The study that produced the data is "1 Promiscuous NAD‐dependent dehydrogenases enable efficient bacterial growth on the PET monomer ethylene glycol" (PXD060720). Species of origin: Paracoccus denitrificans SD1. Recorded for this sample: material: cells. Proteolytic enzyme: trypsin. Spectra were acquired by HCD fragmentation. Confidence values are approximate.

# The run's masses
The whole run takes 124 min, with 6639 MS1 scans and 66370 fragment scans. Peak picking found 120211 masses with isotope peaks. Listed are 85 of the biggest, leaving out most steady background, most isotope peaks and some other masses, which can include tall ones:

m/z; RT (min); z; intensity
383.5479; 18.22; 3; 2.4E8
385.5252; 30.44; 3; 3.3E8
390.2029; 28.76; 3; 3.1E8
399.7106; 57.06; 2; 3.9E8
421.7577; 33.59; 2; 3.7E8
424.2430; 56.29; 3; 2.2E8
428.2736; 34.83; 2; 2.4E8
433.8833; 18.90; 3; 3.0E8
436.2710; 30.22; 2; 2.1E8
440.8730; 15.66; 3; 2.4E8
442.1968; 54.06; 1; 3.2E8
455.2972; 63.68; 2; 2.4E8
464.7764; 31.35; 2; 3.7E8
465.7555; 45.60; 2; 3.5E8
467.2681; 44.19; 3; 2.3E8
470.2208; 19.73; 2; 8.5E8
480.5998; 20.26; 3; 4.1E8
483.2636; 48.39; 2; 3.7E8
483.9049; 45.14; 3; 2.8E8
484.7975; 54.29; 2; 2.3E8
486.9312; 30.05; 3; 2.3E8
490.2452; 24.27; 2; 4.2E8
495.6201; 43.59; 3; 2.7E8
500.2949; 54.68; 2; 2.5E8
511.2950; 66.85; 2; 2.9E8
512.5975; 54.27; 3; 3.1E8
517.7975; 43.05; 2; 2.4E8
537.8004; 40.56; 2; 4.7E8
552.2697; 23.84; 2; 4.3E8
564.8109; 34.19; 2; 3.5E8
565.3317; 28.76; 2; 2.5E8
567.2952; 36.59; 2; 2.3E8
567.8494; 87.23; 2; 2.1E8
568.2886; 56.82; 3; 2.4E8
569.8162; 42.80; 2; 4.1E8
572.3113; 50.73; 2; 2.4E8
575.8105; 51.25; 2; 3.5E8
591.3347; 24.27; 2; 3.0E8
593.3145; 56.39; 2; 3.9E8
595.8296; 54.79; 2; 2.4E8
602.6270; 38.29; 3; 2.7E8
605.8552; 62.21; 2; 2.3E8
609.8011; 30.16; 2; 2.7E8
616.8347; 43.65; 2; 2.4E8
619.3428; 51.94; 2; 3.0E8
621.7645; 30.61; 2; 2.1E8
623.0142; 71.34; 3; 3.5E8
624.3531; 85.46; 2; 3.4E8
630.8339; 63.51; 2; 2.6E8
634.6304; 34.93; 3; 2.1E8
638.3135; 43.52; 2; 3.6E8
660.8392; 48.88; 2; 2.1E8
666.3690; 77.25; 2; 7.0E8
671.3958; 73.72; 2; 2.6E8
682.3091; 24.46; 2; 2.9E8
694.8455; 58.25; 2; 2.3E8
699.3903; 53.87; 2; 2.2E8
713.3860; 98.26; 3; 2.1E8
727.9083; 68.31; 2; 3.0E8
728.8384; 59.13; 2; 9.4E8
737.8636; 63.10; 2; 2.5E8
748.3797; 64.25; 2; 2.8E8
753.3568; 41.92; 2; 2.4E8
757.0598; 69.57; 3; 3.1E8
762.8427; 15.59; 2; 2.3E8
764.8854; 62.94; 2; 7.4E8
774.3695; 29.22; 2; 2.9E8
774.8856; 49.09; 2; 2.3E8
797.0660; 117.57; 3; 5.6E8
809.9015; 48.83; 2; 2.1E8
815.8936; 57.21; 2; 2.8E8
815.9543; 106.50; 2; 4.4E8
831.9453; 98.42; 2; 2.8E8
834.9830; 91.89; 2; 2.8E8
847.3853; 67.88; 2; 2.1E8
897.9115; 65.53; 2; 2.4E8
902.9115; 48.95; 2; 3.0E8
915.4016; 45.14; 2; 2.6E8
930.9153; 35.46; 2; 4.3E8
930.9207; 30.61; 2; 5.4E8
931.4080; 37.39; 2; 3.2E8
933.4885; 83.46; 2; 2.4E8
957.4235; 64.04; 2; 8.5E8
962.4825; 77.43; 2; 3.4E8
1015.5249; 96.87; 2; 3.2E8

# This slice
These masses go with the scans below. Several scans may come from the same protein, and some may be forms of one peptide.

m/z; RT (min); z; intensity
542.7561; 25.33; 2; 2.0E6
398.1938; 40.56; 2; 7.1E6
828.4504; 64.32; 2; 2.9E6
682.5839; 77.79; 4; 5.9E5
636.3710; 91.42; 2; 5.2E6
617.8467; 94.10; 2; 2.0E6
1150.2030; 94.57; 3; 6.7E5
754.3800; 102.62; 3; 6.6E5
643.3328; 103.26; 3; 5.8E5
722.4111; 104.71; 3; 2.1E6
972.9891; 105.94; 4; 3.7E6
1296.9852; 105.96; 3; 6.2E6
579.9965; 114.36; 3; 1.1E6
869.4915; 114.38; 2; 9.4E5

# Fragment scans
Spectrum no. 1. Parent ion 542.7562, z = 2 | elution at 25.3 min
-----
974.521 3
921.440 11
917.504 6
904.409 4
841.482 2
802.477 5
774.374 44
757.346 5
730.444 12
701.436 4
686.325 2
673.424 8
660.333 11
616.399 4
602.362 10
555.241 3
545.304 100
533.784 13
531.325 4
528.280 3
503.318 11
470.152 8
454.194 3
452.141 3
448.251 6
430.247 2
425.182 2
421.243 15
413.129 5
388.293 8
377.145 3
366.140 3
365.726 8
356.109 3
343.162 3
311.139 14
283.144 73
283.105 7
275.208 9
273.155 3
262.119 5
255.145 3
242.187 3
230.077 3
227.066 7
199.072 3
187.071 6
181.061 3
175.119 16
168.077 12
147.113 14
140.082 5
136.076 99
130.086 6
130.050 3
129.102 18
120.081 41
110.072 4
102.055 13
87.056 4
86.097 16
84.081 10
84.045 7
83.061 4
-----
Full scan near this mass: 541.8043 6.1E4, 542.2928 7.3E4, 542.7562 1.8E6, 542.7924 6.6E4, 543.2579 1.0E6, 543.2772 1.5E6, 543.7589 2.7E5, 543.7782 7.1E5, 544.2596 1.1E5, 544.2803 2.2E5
Possible peptides: {"YFNDPSSVR": "almost certain"}
From: Periplasmic binding protein/LacI transcriptional regulator (Pden_4846, A1BBL2)
Explained peaks:
y1 +R 175.119
y4 +SSV 448.251
y5 +P 545.304
y5^2 273.155
y6 +D 660.333
y7 +N 774.374
y8 +F 921.440
b2 +YF 311.139
b3 +N 425.182
y5-NH3 528.280
y7-NH3 757.346
y8-NH3 904.409
a2 283.144
int. ND 230.077
int. FN 262.119
int. FND 377.145
imm(N) 87.056
imm(F) 120.081
imm(Y) 136.076

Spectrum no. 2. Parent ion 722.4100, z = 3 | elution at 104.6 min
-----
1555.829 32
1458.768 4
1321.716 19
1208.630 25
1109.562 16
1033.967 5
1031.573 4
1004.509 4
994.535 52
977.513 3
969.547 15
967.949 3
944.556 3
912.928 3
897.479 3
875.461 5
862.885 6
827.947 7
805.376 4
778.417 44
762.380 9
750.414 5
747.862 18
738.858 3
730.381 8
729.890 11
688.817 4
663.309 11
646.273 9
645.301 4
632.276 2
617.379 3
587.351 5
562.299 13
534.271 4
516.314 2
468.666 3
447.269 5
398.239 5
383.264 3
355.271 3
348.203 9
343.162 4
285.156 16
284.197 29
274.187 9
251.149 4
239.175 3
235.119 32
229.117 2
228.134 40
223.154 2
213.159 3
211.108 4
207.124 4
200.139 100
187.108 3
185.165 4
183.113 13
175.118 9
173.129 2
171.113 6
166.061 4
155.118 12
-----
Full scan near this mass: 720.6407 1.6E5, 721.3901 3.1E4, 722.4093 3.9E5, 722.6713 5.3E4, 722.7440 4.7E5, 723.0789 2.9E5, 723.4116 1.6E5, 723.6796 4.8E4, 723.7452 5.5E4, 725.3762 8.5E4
Possible peptides: {"NIGIIVPHIVDPFYAEIVR": "almost certain"}
From: Periplasmic binding protein/LacI transcriptional regulator (Pden_4846, A1BBL2)
Explained peaks:
y1 +R 175.118
y2 +V 274.187
y4 +EI 516.314
y5 +A 587.351
y6 +Y 750.414
y7 +F 897.479
y8 +P 994.535
y9 +D 1109.562
y10 +V 1208.630
y11 +I 1321.716
y12 +H 1458.768
y12^2 729.890
y13 +P 1555.829
y13^2 778.417
y14^2 +V 827.947
y17^2 +GII 969.547
b2 +NI 228.134
b3 +G 285.156
b4 +I 398.239
y8-NH3 977.513
b2-NH3 211.108
a2 200.139
int. IG 171.113
int. IV-CO 185.165
int. PH-CO 207.124
int. IV 213.159
int. HI-CO 223.154
int. PH 235.119
int. HI 251.149
int. IGI 284.197
int. PHI 348.203
int. GIIV 383.264
int. IVPH 447.269
int. PHIVD 562.299

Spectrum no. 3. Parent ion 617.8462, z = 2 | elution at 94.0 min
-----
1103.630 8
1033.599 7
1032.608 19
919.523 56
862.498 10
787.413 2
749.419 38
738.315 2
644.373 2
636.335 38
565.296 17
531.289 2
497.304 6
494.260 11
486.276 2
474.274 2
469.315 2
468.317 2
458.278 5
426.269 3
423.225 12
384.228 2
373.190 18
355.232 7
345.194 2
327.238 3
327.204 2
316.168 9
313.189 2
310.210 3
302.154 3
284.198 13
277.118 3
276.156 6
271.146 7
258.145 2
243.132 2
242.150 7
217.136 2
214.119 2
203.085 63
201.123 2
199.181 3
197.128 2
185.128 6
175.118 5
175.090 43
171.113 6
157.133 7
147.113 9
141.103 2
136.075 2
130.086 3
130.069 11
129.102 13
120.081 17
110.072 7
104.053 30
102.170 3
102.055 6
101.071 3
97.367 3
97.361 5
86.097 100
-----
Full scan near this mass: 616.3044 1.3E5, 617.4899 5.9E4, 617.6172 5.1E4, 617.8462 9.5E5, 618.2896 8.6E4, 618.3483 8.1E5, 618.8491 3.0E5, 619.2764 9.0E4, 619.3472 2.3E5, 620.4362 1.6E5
Possible peptides: {"MAIGLIAAAFEK": "almost certain"}
From: Periplasmic binding protein/LacI transcriptional regulator (Pden_4846, A1BBL2)
Explained peaks:
y1 +K 147.113
y2 +E 276.156
y3 +F 423.225
y4 +A 494.260
y5 +A 565.296
y6 +A 636.335
y7 +I 749.419
y8 +L 862.498
y9 +G 919.523
y10 +I 1032.608
b2 +MA 203.085
b3 +I 316.168
b4 +G 373.190
b5 +L 486.276
y1-H2O 129.102
y1-NH3 130.086
y2-H2O 258.145
a2 175.090
a4 345.194
a5 458.278
int. AI-CO 157.133
int. IG 171.113
int. AI 185.128
int. AAA 214.119
int. AIG 242.150
int. FE 277.118
int. IGL 284.198
int. IAAA 327.204
int. AIGL 355.232
imm(L/I) 86.097
imm(E) 102.055
imm(M) 104.053
imm(F) 120.081

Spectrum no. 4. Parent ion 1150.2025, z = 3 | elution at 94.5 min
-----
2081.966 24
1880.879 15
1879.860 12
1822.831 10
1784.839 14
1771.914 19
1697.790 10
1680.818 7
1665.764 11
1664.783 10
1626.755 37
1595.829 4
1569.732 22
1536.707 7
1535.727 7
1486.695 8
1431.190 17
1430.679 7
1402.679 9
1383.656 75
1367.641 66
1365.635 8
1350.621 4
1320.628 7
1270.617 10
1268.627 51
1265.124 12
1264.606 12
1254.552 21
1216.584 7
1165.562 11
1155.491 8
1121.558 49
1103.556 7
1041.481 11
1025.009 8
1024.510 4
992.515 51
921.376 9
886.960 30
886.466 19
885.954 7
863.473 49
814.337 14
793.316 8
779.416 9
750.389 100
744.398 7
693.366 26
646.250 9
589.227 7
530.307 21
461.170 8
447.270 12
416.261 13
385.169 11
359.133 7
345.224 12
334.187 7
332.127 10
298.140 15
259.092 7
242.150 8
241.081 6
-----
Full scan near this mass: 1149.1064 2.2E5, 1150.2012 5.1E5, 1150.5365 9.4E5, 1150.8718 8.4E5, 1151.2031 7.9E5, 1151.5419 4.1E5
Possible peptides: {"AMEEQGFQPHVIPAESAGWDFEELGYNAGLR": "almost certain"}
From: Periplasmic binding protein/LacI transcriptional regulator (Pden_4846, A1BBL2)
Explained peaks:
y3 +GLR 345.224
y4 +A 416.261
y5 +N 530.307
y6 +Y 693.366
y7 +G 750.389
y8 +L 863.473
y9 +E 992.515
y10 +E 1121.558
y11 +F 1268.627
y12 +D 1383.656
y13 +W 1569.732
y14 +G 1626.755
y15 +A 1697.790
y19 2081.966
y19^2 1041.481
y23^2 1264.606
y26^2 +GFQ 1430.679
b3 +AME 332.127
b4 +E 461.170
b5 +Q 589.227
b6 +G 646.250
b7 +F 793.316
b8 +Q 921.376
b10 +PH 1155.491
b11 +V 1254.552
b12 +I 1367.641
b14 +PA 1535.727
b15 +E 1664.783
b17 +SA 1822.831
b18 +G 1879.860
y10-H2O 1103.556
y12-H2O 1365.635
b12-NH3 1350.621
int. EE-H2O 241.081
int. AGL 242.150
int. EE 259.092
int. PAE 298.140
int. PHV 334.187
int. GWD 359.133
int. PAES 385.169
int. PHVI 447.270
y26^2 M+1 1431.190
b18 M+1 1880.879

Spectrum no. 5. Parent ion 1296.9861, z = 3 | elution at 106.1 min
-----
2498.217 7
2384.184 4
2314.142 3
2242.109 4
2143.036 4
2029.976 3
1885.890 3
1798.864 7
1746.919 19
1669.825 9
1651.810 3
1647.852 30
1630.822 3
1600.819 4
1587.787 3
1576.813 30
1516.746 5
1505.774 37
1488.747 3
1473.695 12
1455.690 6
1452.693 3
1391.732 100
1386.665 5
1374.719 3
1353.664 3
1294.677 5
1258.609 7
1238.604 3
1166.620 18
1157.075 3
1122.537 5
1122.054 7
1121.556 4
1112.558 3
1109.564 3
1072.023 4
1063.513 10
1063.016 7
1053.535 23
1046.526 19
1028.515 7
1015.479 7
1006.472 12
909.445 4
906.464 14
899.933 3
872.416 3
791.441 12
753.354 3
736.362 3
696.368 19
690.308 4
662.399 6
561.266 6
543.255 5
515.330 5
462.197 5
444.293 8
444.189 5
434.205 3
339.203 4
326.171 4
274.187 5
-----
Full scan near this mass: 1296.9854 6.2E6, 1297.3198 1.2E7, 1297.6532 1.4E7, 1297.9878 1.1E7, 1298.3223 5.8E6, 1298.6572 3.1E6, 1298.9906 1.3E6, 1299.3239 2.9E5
Possible peptides: {"EAGGFVESIRPDQSPVESGSIVAANPQLFDEFAGLVR": "almost certain"}
From: Inositol-1-monophosphatase (Pden_0707, A1AZX5)
Explained peaks:
y2 +VR 274.187
y4 +GL 444.293
y5 +A 515.330
y6 +F 662.399
y7 +E 791.441
y8 +D 906.464
y9 +F 1053.535
y10 +L 1166.620
y11 +Q 1294.677
y12 +P 1391.732
y12^2 696.368
y13 +N 1505.774
y14 +A 1576.813
y15 +A 1647.852
y16 +V 1746.919
b5 462.197
b6 +V 561.266
b7 +E 690.308
b10 +SIR 1046.526
b12 +PD 1258.609
b13 +Q 1386.665
b14 +S 1473.695
b16 +PV 1669.825
b17 +E 1798.864
b17^2 899.933
b18 +S 1885.890
b20^2 +GS 1015.479
b21 +I 2143.036
b21^2 1072.023
b22 +V 2242.109
b22^2 1121.556
b23^2 +A 1157.075
b24 +A 2384.184
b25 +N 2498.217
y13-NH3 1488.747
y15-NH3 1630.822
b5-H2O 444.189
b6-H2O 543.255
b9-H2O 872.416
b10-H2O 1028.515
b14-H2O 1455.690
b16-H2O 1651.810
b20-H2O^2 1006.472
b21-H2O^2 1063.016
b21-NH3^2 1063.513
b22-H2O^2 1112.558
b27-NH3^2 1353.664
a5 434.205
int. PVE 326.171
int. PQL 339.203
b22^2 M+1 1122.054

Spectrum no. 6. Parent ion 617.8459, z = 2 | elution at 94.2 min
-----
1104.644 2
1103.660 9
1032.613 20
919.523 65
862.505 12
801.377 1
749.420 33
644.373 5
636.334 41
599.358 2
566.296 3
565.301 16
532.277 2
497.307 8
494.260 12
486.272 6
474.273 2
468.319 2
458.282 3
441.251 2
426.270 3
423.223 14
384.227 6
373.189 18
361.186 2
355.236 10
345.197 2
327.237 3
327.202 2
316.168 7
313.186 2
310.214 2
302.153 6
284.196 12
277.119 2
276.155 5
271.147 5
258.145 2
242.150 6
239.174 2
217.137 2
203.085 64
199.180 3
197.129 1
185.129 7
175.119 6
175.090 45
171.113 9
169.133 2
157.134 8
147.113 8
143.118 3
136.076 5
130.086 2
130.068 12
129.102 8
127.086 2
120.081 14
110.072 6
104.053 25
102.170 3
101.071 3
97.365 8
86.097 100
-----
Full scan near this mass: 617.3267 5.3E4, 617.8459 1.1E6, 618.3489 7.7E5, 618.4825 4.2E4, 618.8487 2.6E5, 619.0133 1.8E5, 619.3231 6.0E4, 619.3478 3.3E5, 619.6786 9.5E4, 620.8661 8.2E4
Same precursor as scan 3 and at about the same time. Shared peaks include that scan's y3, y4, y5, y6, y7, y8, y9 and y10.
Possible peptides: {"MAIGLIAAAFEK": "almost certain"}
From: Periplasmic binding protein/LacI transcriptional regulator (Pden_4846, A1BBL2)
Explained peaks:
y1 +K 147.113
y2 +E 276.155
y3 +F 423.223
y4 +A 494.260
y5 +A 565.301
y6 +A 636.334
y7 +I 749.420
y8 +L 862.505
y9 +G 919.523
y10 +I 1032.613
b2 +MA 203.085
b3 +I 316.168
b4 +G 373.189
b5 +L 486.272
b6 +I 599.358
y1-H2O 129.102
y1-NH3 130.086
y2-H2O 258.145
a2 175.090
a4 345.197
a5 458.282
int. IG-CO 143.118
int. AI-CO 157.134
int. IG 171.113
int. AI 185.129
int. AIG 242.150
int. FE 277.119
int. IGL 284.196
int. IAAA 327.202
int. AIGL 355.236
int. AAAF 361.186
imm(L/I) 86.097
imm(M) 104.053
imm(F) 120.081

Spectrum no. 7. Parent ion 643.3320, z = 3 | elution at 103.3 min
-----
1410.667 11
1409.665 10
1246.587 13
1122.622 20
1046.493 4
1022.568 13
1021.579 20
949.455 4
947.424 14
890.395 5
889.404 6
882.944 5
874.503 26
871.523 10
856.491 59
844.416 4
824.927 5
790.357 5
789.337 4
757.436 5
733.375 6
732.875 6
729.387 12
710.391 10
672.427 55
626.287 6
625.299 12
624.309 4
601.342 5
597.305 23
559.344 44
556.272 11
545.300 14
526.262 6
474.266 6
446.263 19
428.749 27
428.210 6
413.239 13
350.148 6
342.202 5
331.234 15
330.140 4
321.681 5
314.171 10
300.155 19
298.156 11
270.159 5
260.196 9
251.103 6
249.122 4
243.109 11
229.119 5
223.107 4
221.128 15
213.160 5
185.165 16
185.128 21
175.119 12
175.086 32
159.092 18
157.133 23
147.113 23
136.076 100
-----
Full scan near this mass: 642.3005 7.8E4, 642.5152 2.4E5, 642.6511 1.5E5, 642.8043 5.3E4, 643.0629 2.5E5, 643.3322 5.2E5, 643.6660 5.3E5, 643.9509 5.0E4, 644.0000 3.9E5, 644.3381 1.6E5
Possible peptides: no reliable match

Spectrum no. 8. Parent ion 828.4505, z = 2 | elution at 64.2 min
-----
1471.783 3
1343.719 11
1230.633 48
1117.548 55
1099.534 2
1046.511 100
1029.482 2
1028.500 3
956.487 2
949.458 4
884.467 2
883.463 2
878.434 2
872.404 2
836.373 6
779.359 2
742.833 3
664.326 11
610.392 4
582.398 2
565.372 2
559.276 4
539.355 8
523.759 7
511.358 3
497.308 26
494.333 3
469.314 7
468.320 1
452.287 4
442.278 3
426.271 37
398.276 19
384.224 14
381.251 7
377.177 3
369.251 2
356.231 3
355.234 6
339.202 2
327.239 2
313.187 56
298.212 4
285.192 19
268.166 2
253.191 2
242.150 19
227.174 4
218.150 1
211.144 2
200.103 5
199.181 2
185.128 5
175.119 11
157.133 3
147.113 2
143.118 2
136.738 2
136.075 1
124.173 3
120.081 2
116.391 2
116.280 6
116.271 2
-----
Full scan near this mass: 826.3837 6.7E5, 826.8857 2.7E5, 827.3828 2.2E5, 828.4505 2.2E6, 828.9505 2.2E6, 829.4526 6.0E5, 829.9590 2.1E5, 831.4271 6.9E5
Possible peptides: {"IAGAIIAPLGDTSVSDR": "almost certain"}
From: Periplasmic binding protein/LacI transcriptional regulator (Pden_4846, A1BBL2)
Explained peaks:
y1 +R 175.119
y3 +SD 377.177
y6 +TSV 664.326
y7 +D 779.359
y8 +G 836.373
y9 +L 949.458
y10 +P 1046.511
y10^2 523.759
y11 +A 1117.548
y11^2 559.276
y12 +I 1230.633
y13 +I 1343.719
y15 +GA 1471.783
b2 +IA 185.128
b3 +G 242.150
b4 +A 313.187
b5 +I 426.271
b6 +I 539.355
b7 +A 610.392
y10-H2O 1028.500
y10-NH3 1029.482
y11-H2O 1099.534
a2 157.133
a4 285.192
a5 398.276
a6 511.358
a7 582.398
int. II-CO 199.181
int. AGA 200.103
int. PL 211.144
int. II 227.174
int. PLG 268.166
int. AII 298.212
int. APLG 339.202
int. GAII 355.234
int. AIIA 369.251

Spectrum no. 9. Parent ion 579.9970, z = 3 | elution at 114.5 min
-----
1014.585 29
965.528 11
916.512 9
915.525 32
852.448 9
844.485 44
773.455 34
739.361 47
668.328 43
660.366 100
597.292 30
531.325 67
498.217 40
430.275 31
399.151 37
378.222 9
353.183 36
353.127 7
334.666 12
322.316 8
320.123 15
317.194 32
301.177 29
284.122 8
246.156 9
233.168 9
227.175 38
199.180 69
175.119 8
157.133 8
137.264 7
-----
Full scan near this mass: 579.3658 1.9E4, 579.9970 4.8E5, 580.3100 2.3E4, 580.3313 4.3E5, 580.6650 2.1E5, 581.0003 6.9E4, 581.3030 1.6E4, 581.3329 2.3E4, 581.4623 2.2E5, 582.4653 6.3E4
Possible peptides: {"ILPGEDVVAAIETLAAR": "almost certain"}
From: PPC domain-containing protein (Pden_4821, A1BBI8)
Explained peaks:
y1 +R 175.119
y2 +A 246.156
y3 +A 317.194
y4 +L 430.275
y5 +T 531.325
y6 +E 660.366
y7 +I 773.455
y8 +A 844.485
y9 +A 915.525
y10 +V 1014.585
b2 +IL 227.175
b10 965.528
y7-H2O^2 378.222
a2 199.180
int. PGE 284.122
int. PGED 399.151
int. PGEDV 498.217
int. PGEDVV 597.292

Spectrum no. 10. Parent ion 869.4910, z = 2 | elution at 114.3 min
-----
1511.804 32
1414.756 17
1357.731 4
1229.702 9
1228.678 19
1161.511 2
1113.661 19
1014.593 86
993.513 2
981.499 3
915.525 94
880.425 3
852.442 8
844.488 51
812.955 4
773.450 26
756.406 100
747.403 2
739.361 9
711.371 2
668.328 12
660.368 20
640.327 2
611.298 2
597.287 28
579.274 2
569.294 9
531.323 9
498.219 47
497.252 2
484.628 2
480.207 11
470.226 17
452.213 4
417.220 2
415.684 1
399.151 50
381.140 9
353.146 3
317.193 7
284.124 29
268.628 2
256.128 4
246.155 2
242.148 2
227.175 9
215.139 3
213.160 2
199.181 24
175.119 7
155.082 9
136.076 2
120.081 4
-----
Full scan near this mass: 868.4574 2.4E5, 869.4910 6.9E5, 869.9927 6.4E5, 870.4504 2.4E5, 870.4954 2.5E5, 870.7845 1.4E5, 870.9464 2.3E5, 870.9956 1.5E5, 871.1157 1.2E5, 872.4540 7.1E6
The same neutral mass as scan 9, at another charge and at about the same time. Shared peaks include scan 9's y2, y3, y5, y6, y7, y8, y9 and y10.
Possible peptides: {"ILPGEDVVAAIETLAAR": "almost certain"}
From: PPC domain-containing protein (Pden_4821, A1BBI8)
Explained peaks:
y1 +R 175.119
y2 +A 246.155
y3 +A 317.193
y5 +TL 531.323
y6 +E 660.368
y7 +I 773.450
y8 +A 844.488
y9 +A 915.525
y10 +V 1014.593
y11 +V 1113.661
y12 +D 1228.678
y13 +E 1357.731
y14 +G 1414.756
y15 +P 1511.804
y15^2 756.406
y16^2 +L 812.955
b2 +IL 227.175
y15-H2O^2 747.403
a2 199.181
int. PG 155.082
int. TL 215.139
int. VAA 242.148
int. PGE 284.124
int. PGED 399.151
int. PGEDV 498.219
int. PGEDVV 597.287
Further peaks fit a co-eluting peptide: AHPDVFNVLLQVLDDGQLTDGQGR (3+), giving y4 417.220, b8 880.425, b9 993.513, y11 1161.511

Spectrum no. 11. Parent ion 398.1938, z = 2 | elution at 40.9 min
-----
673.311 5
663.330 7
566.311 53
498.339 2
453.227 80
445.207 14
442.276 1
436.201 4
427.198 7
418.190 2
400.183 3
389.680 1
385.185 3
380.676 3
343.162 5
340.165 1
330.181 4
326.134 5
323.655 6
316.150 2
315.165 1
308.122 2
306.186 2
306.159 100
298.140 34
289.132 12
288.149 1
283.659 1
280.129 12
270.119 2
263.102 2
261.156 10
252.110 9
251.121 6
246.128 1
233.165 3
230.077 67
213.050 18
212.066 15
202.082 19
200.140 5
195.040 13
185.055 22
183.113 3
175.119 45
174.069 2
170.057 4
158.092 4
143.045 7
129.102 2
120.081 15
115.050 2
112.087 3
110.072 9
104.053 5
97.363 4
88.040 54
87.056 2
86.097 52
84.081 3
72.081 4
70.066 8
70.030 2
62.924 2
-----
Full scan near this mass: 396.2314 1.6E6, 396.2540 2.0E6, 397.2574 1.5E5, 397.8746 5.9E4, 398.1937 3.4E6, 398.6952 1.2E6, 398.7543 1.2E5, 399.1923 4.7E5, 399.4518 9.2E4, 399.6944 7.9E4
Possible peptides: unknown

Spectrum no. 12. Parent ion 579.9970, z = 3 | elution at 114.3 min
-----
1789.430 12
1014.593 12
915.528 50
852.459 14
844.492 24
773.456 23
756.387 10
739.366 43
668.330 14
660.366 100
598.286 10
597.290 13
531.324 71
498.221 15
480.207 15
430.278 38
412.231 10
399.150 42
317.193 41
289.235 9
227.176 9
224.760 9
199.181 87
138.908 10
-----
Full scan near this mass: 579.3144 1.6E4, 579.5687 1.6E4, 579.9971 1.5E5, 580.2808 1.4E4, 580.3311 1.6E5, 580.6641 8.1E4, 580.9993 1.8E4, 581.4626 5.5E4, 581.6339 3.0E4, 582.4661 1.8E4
Same precursor as scan 9 and at about the same time. The peaks in common include scan 9's y3, y4, y5, y6, y7, y8, y9 and y10.
Possible peptides: {"ILPGEDVVAAIETLAAR": "almost certain"}
From: PPC domain-containing protein (Pden_4821, A1BBI8)
Explained peaks:
y3 +AAR 317.193
y4 +L 430.278
y5 +T 531.324
y6 +E 660.366
y7 +I 773.456
y8 +A 844.492
y9 +A 915.528
y10 +V 1014.593
b2 +IL 227.176
a2 199.181
int. PGED 399.150
int. PGEDV 498.221
int. PGEDVV 597.290

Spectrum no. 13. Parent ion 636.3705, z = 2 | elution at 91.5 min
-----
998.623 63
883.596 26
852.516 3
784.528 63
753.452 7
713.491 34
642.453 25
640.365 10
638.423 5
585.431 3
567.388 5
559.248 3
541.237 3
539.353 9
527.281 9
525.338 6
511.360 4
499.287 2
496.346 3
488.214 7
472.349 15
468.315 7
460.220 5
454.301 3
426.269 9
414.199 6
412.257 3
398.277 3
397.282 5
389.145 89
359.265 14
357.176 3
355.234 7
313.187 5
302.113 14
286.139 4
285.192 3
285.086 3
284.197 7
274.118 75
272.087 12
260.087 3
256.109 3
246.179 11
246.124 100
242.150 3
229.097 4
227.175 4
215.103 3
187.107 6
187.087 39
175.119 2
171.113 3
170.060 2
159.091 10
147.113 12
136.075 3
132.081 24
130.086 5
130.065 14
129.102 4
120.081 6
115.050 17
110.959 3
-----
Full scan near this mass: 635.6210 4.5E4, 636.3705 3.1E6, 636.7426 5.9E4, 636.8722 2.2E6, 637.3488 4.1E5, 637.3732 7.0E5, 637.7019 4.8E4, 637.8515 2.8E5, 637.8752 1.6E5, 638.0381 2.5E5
Possible peptides: {"SWDVAAGILLVK": "almost certain"}
From: Inositol-1-monophosphatase (Pden_0707, A1AZX5)
Explained peaks:
y1 +K 147.113
y2 +V 246.179
y3 +L 359.265
y4 +L 472.349
y5 +I 585.431
y6 +G 642.453
y7 +A 713.491
y8 +A 784.528
y9 +V 883.596
y10 +D 998.623
b2 +SW 274.118
b3 +D 389.145
b4 +V 488.214
b5 +A 559.248
y1-H2O 129.102
y1-NH3 130.086
b2-H2O 256.109
b5-H2O 541.237
a2 246.124
a4 460.220
int. VA 171.113
int. DV-CO 187.107
int. DV 215.103
int. IL 227.175
int. VAA 242.150
int. GIL 284.197
int. DVA 286.139
int. WD 302.113
int. AAGI 313.187
int. AGIL 355.234
int. DVAA 357.176
int. GILL 397.282
imm(W) 159.091

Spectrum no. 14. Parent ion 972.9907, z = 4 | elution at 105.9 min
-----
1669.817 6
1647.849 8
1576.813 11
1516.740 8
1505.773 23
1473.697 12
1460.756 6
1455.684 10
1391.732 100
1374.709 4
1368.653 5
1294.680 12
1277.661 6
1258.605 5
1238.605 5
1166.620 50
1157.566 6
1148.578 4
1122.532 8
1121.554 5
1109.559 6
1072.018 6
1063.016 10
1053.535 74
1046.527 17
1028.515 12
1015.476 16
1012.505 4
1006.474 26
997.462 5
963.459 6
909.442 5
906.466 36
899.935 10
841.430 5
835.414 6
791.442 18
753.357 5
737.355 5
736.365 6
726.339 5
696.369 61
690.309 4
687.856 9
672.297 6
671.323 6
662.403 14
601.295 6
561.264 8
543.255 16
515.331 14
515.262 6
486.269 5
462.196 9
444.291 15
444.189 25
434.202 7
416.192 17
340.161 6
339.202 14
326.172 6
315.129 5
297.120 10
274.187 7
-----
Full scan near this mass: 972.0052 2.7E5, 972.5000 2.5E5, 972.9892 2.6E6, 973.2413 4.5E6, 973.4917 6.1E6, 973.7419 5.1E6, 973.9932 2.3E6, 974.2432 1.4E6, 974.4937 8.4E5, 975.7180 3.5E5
The same neutral mass as scan 5, in a different charge state and at about the same time. Shared peaks include scan 5's y9, y10, y11, y12, y12^2, y13, y14 and y15.
Possible peptides: {"EAGGFVESIRPDQSPVESGSIVAANPQLFDEFAGLVR": "almost certain"}
From: Inositol-1-monophosphatase (Pden_0707, A1AZX5)
Explained peaks:
y2 +VR 274.187
y4 +GL 444.291
y5 +A 515.331
y6 +F 662.403
y7 +E 791.442
y8 +D 906.466
y9 +F 1053.535
y10 +L 1166.620
y11 +Q 1294.680
y12 +P 1391.732
y12^2 696.369
y13 +N 1505.773
y14 +A 1576.813
y15 +A 1647.849
b4 315.129
b5 +F 462.196
b6 +V 561.264
b7 +E 690.309
b10 +SIR 1046.527
b12 +PD 1258.605
b14 +QS 1473.697
b14^2 737.355
b16 +PV 1669.817
b16^2 835.414
b17^2 +E 899.935
b20^2 +SGS 1015.476
b21^2 +I 1072.018
b22^2 +V 1121.554
y11-NH3 1277.661
y12-NH3 1374.709
y12-NH3^2 687.856
b4-H2O 297.120
b5-H2O 444.189
b6-H2O 543.255
b7-H2O 672.297
b10-H2O 1028.515
b13-H2O 1368.653
b14-H2O 1455.684
b20-H2O^2 1006.474
b21-H2O^2 1063.016
a5 434.202
int. PVE 326.172
int. PQL 339.202
int. NPQ 340.161
int. ESIR 486.269
int. PQLFD 601.295

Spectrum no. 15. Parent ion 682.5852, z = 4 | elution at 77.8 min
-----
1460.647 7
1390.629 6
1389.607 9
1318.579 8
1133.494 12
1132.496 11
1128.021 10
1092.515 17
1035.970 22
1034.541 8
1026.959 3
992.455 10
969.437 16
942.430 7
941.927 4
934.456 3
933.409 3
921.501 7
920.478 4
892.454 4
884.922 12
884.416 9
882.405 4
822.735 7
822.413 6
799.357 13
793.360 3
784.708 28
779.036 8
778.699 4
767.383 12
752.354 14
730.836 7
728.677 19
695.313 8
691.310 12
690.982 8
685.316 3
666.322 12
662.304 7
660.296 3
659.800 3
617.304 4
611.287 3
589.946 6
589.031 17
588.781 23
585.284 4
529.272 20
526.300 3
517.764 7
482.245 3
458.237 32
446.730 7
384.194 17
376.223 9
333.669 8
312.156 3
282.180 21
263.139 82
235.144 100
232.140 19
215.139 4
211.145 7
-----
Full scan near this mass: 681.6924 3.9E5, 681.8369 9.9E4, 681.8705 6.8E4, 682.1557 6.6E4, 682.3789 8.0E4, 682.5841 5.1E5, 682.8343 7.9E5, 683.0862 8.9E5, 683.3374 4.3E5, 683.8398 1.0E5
Possible peptides: {"YVLPALSTDGLHAAWYSDTHAPEGR": "almost certain"}
From: PPC domain-containing protein (Pden_4821, A1BBI8)
Explained peaks:
y2 +GR 232.140
y4 +PE 458.237
y5 +A 529.272
y6 +H 666.322
y6^2 333.669
y7 +T 767.383
y7^2 384.194
y8 +D 882.405
y9 +S 969.437
y10 +Y 1132.496
y11 +W 1318.579
y11^2 659.800
y12 +A 1389.607
y12^2 695.313
y13 +A 1460.647
y13^2 730.836
y14^2 +H 799.357
y16^2 +GL 884.416
y16^3 589.946
y17^2 +D 941.927
y18^2 +T 992.455
y19^2 +S 1035.970
y19^3 690.982
y20^2 +L 1092.515
y20^3 728.677
y21^2 +A 1128.021
y21^3 752.354
y22^3 +P 784.708
y22^4 588.781
y23^3 +L 822.413
b2 +YV 263.139
b3 +L 376.223
y17-NH3^2 933.409
y19-H2O^2 1026.959
b5-H2O 526.300
a2 235.144
int. LP 211.145
int. LPA 282.180
int. PALSTD 585.284
y22^4 M+1 589.031
y11^2 M+1 660.296
y16^2 M+1 884.922
y17^2 M+1 942.430
y10 M+1 1133.494

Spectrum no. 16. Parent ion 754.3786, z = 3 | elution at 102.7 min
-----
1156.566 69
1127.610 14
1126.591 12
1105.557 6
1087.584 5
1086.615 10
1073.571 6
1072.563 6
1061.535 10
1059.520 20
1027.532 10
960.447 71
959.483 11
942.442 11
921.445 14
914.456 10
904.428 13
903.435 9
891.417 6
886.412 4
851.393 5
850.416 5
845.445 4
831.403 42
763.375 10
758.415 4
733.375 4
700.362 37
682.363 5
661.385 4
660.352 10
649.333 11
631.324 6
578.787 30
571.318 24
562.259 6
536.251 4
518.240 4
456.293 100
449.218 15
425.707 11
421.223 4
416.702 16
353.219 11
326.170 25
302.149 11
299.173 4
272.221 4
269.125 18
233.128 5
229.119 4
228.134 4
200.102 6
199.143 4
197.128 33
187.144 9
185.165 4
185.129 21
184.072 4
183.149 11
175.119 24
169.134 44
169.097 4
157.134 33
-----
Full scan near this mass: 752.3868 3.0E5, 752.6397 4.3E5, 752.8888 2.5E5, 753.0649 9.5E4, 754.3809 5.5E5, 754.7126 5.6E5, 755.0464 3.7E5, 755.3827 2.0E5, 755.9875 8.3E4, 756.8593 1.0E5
Possible peptides: unassigned

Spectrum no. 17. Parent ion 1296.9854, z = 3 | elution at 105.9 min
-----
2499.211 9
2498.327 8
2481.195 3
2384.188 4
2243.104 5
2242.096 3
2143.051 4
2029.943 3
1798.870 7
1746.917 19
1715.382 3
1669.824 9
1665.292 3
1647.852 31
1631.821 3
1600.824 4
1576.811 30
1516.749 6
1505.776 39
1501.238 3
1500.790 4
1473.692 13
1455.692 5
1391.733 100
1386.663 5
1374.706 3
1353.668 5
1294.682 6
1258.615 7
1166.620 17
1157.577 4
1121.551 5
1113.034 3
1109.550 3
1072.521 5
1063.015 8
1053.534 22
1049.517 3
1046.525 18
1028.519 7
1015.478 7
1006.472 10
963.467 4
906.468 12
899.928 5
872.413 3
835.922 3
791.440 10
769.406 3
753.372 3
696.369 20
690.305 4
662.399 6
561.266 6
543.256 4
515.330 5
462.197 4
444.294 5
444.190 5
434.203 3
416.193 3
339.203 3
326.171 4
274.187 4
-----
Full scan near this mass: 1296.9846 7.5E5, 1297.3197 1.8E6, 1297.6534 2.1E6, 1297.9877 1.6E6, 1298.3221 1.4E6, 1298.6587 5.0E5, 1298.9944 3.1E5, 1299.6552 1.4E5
Same neutral mass as scan 14, in a different charge state and at about the same time. Shared peaks include scan 14's y9, y10, y11, y12, y12^2, y13, y14 and y15.
Possible peptides: {"EAGGFVESIRPDQSPVESGSIVAANPQLFDEFAGLVR": "almost certain"}
From: Inositol-1-monophosphatase (Pden_0707, A1AZX5)
Explained peaks:
y2 +VR 274.187
y4 +GL 444.294
y5 +A 515.330
y6 +F 662.399
y7 +E 791.440
y8 +D 906.468
y9 +F 1053.534
y10 +L 1166.620
y11 +Q 1294.682
y12 +P 1391.733
y12^2 696.369
y13 +N 1505.776
y14 +A 1576.811
y15 +A 1647.852
y16 +V 1746.917
b5 462.197
b6 +V 561.266
b7 +E 690.305
b10 +SIR 1046.525
b12 +PD 1258.615
b13 +Q 1386.663
b14 +S 1473.692
b16 +PV 1669.824
b17 +E 1798.870
b17^2 899.928
b20 +SGS 2029.943
b20^2 1015.478
b22 +IV 2242.096
b22^2 1121.551
b24 +AA 2384.188
y12-NH3 1374.706
b5-H2O 444.190
b6-H2O 543.256
b9-H2O 872.413
b10-H2O 1028.519
b14-H2O 1455.692
b20-H2O^2 1006.472
b21-H2O^2 1063.015
b22-NH3^2 1113.034
b25-NH3 2481.195
a5 434.203
int. PVE 326.171
int. PQL 339.203
b22 M+1 2243.104

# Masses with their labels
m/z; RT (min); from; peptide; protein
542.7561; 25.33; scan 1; YFNDPSSVR; Periplasmic binding protein/LacI transcriptional regulator (A1BBL2)
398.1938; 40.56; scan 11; not assigned; -
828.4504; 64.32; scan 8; IAGAIIAPLGDTSVSDR; Periplasmic binding protein/LacI transcriptional regulator (A1BBL2)
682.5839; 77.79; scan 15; YVLPALSTDGLHAAWYSDTHAPEGR; PPC domain-containing protein (A1BBI8)
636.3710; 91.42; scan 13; SWDVAAGILLVK; Inositol-1-monophosphatase (A1AZX5)
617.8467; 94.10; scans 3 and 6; MAIGLIAAAFEK; Periplasmic binding protein/LacI transcriptional regulator (A1BBL2)
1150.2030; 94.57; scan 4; AMEEQGFQPHVIPAESAGWDFEELGYNAGLR; Periplasmic binding protein/LacI transcriptional regulator (A1BBL2)
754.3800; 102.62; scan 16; not assigned; -
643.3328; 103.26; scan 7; not assigned; -
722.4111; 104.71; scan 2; NIGIIVPHIVDPFYAEIVR; Periplasmic binding protein/LacI transcriptional regulator (A1BBL2)
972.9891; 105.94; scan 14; EAGGFVESIRPDQSPVESGSIVAANPQLFDEFAGLVR; Inositol-1-monophosphatase (A1AZX5)
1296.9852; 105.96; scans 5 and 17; EAGGFVESIRPDQSPVESGSIVAANPQLFDEFAGLVR; Inositol-1-monophosphatase (A1AZX5)
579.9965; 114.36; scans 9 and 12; ILPGEDVVAAIETLAAR; PPC domain-containing protein (A1BBI8)
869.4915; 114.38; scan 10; ILPGEDVVAAIETLAAR; PPC domain-containing protein (A1BBI8)

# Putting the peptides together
- Scans 1, 2, 3, 4, 6 and 8: 5 peptides of Periplasmic binding protein/LacI transcriptional regulator (Pden_4846, A1BBL2). These scans cover residues 26-34, 66-84, 121-137, 205-235 and 254-265 of its 340 residues.
- Scans 5, 13, 14 and 17: 2 peptides of Inositol-1-monophosphatase (Pden_0707, A1AZX5). These scans cover residues 211-259 of its 262 residues.
- Scans 9, 10, 12 and 15: 2 peptides of PPC domain-containing protein (Pden_4821, A1BBI8). These scans cover residues 64-88 and 175-191 of its 275 residues.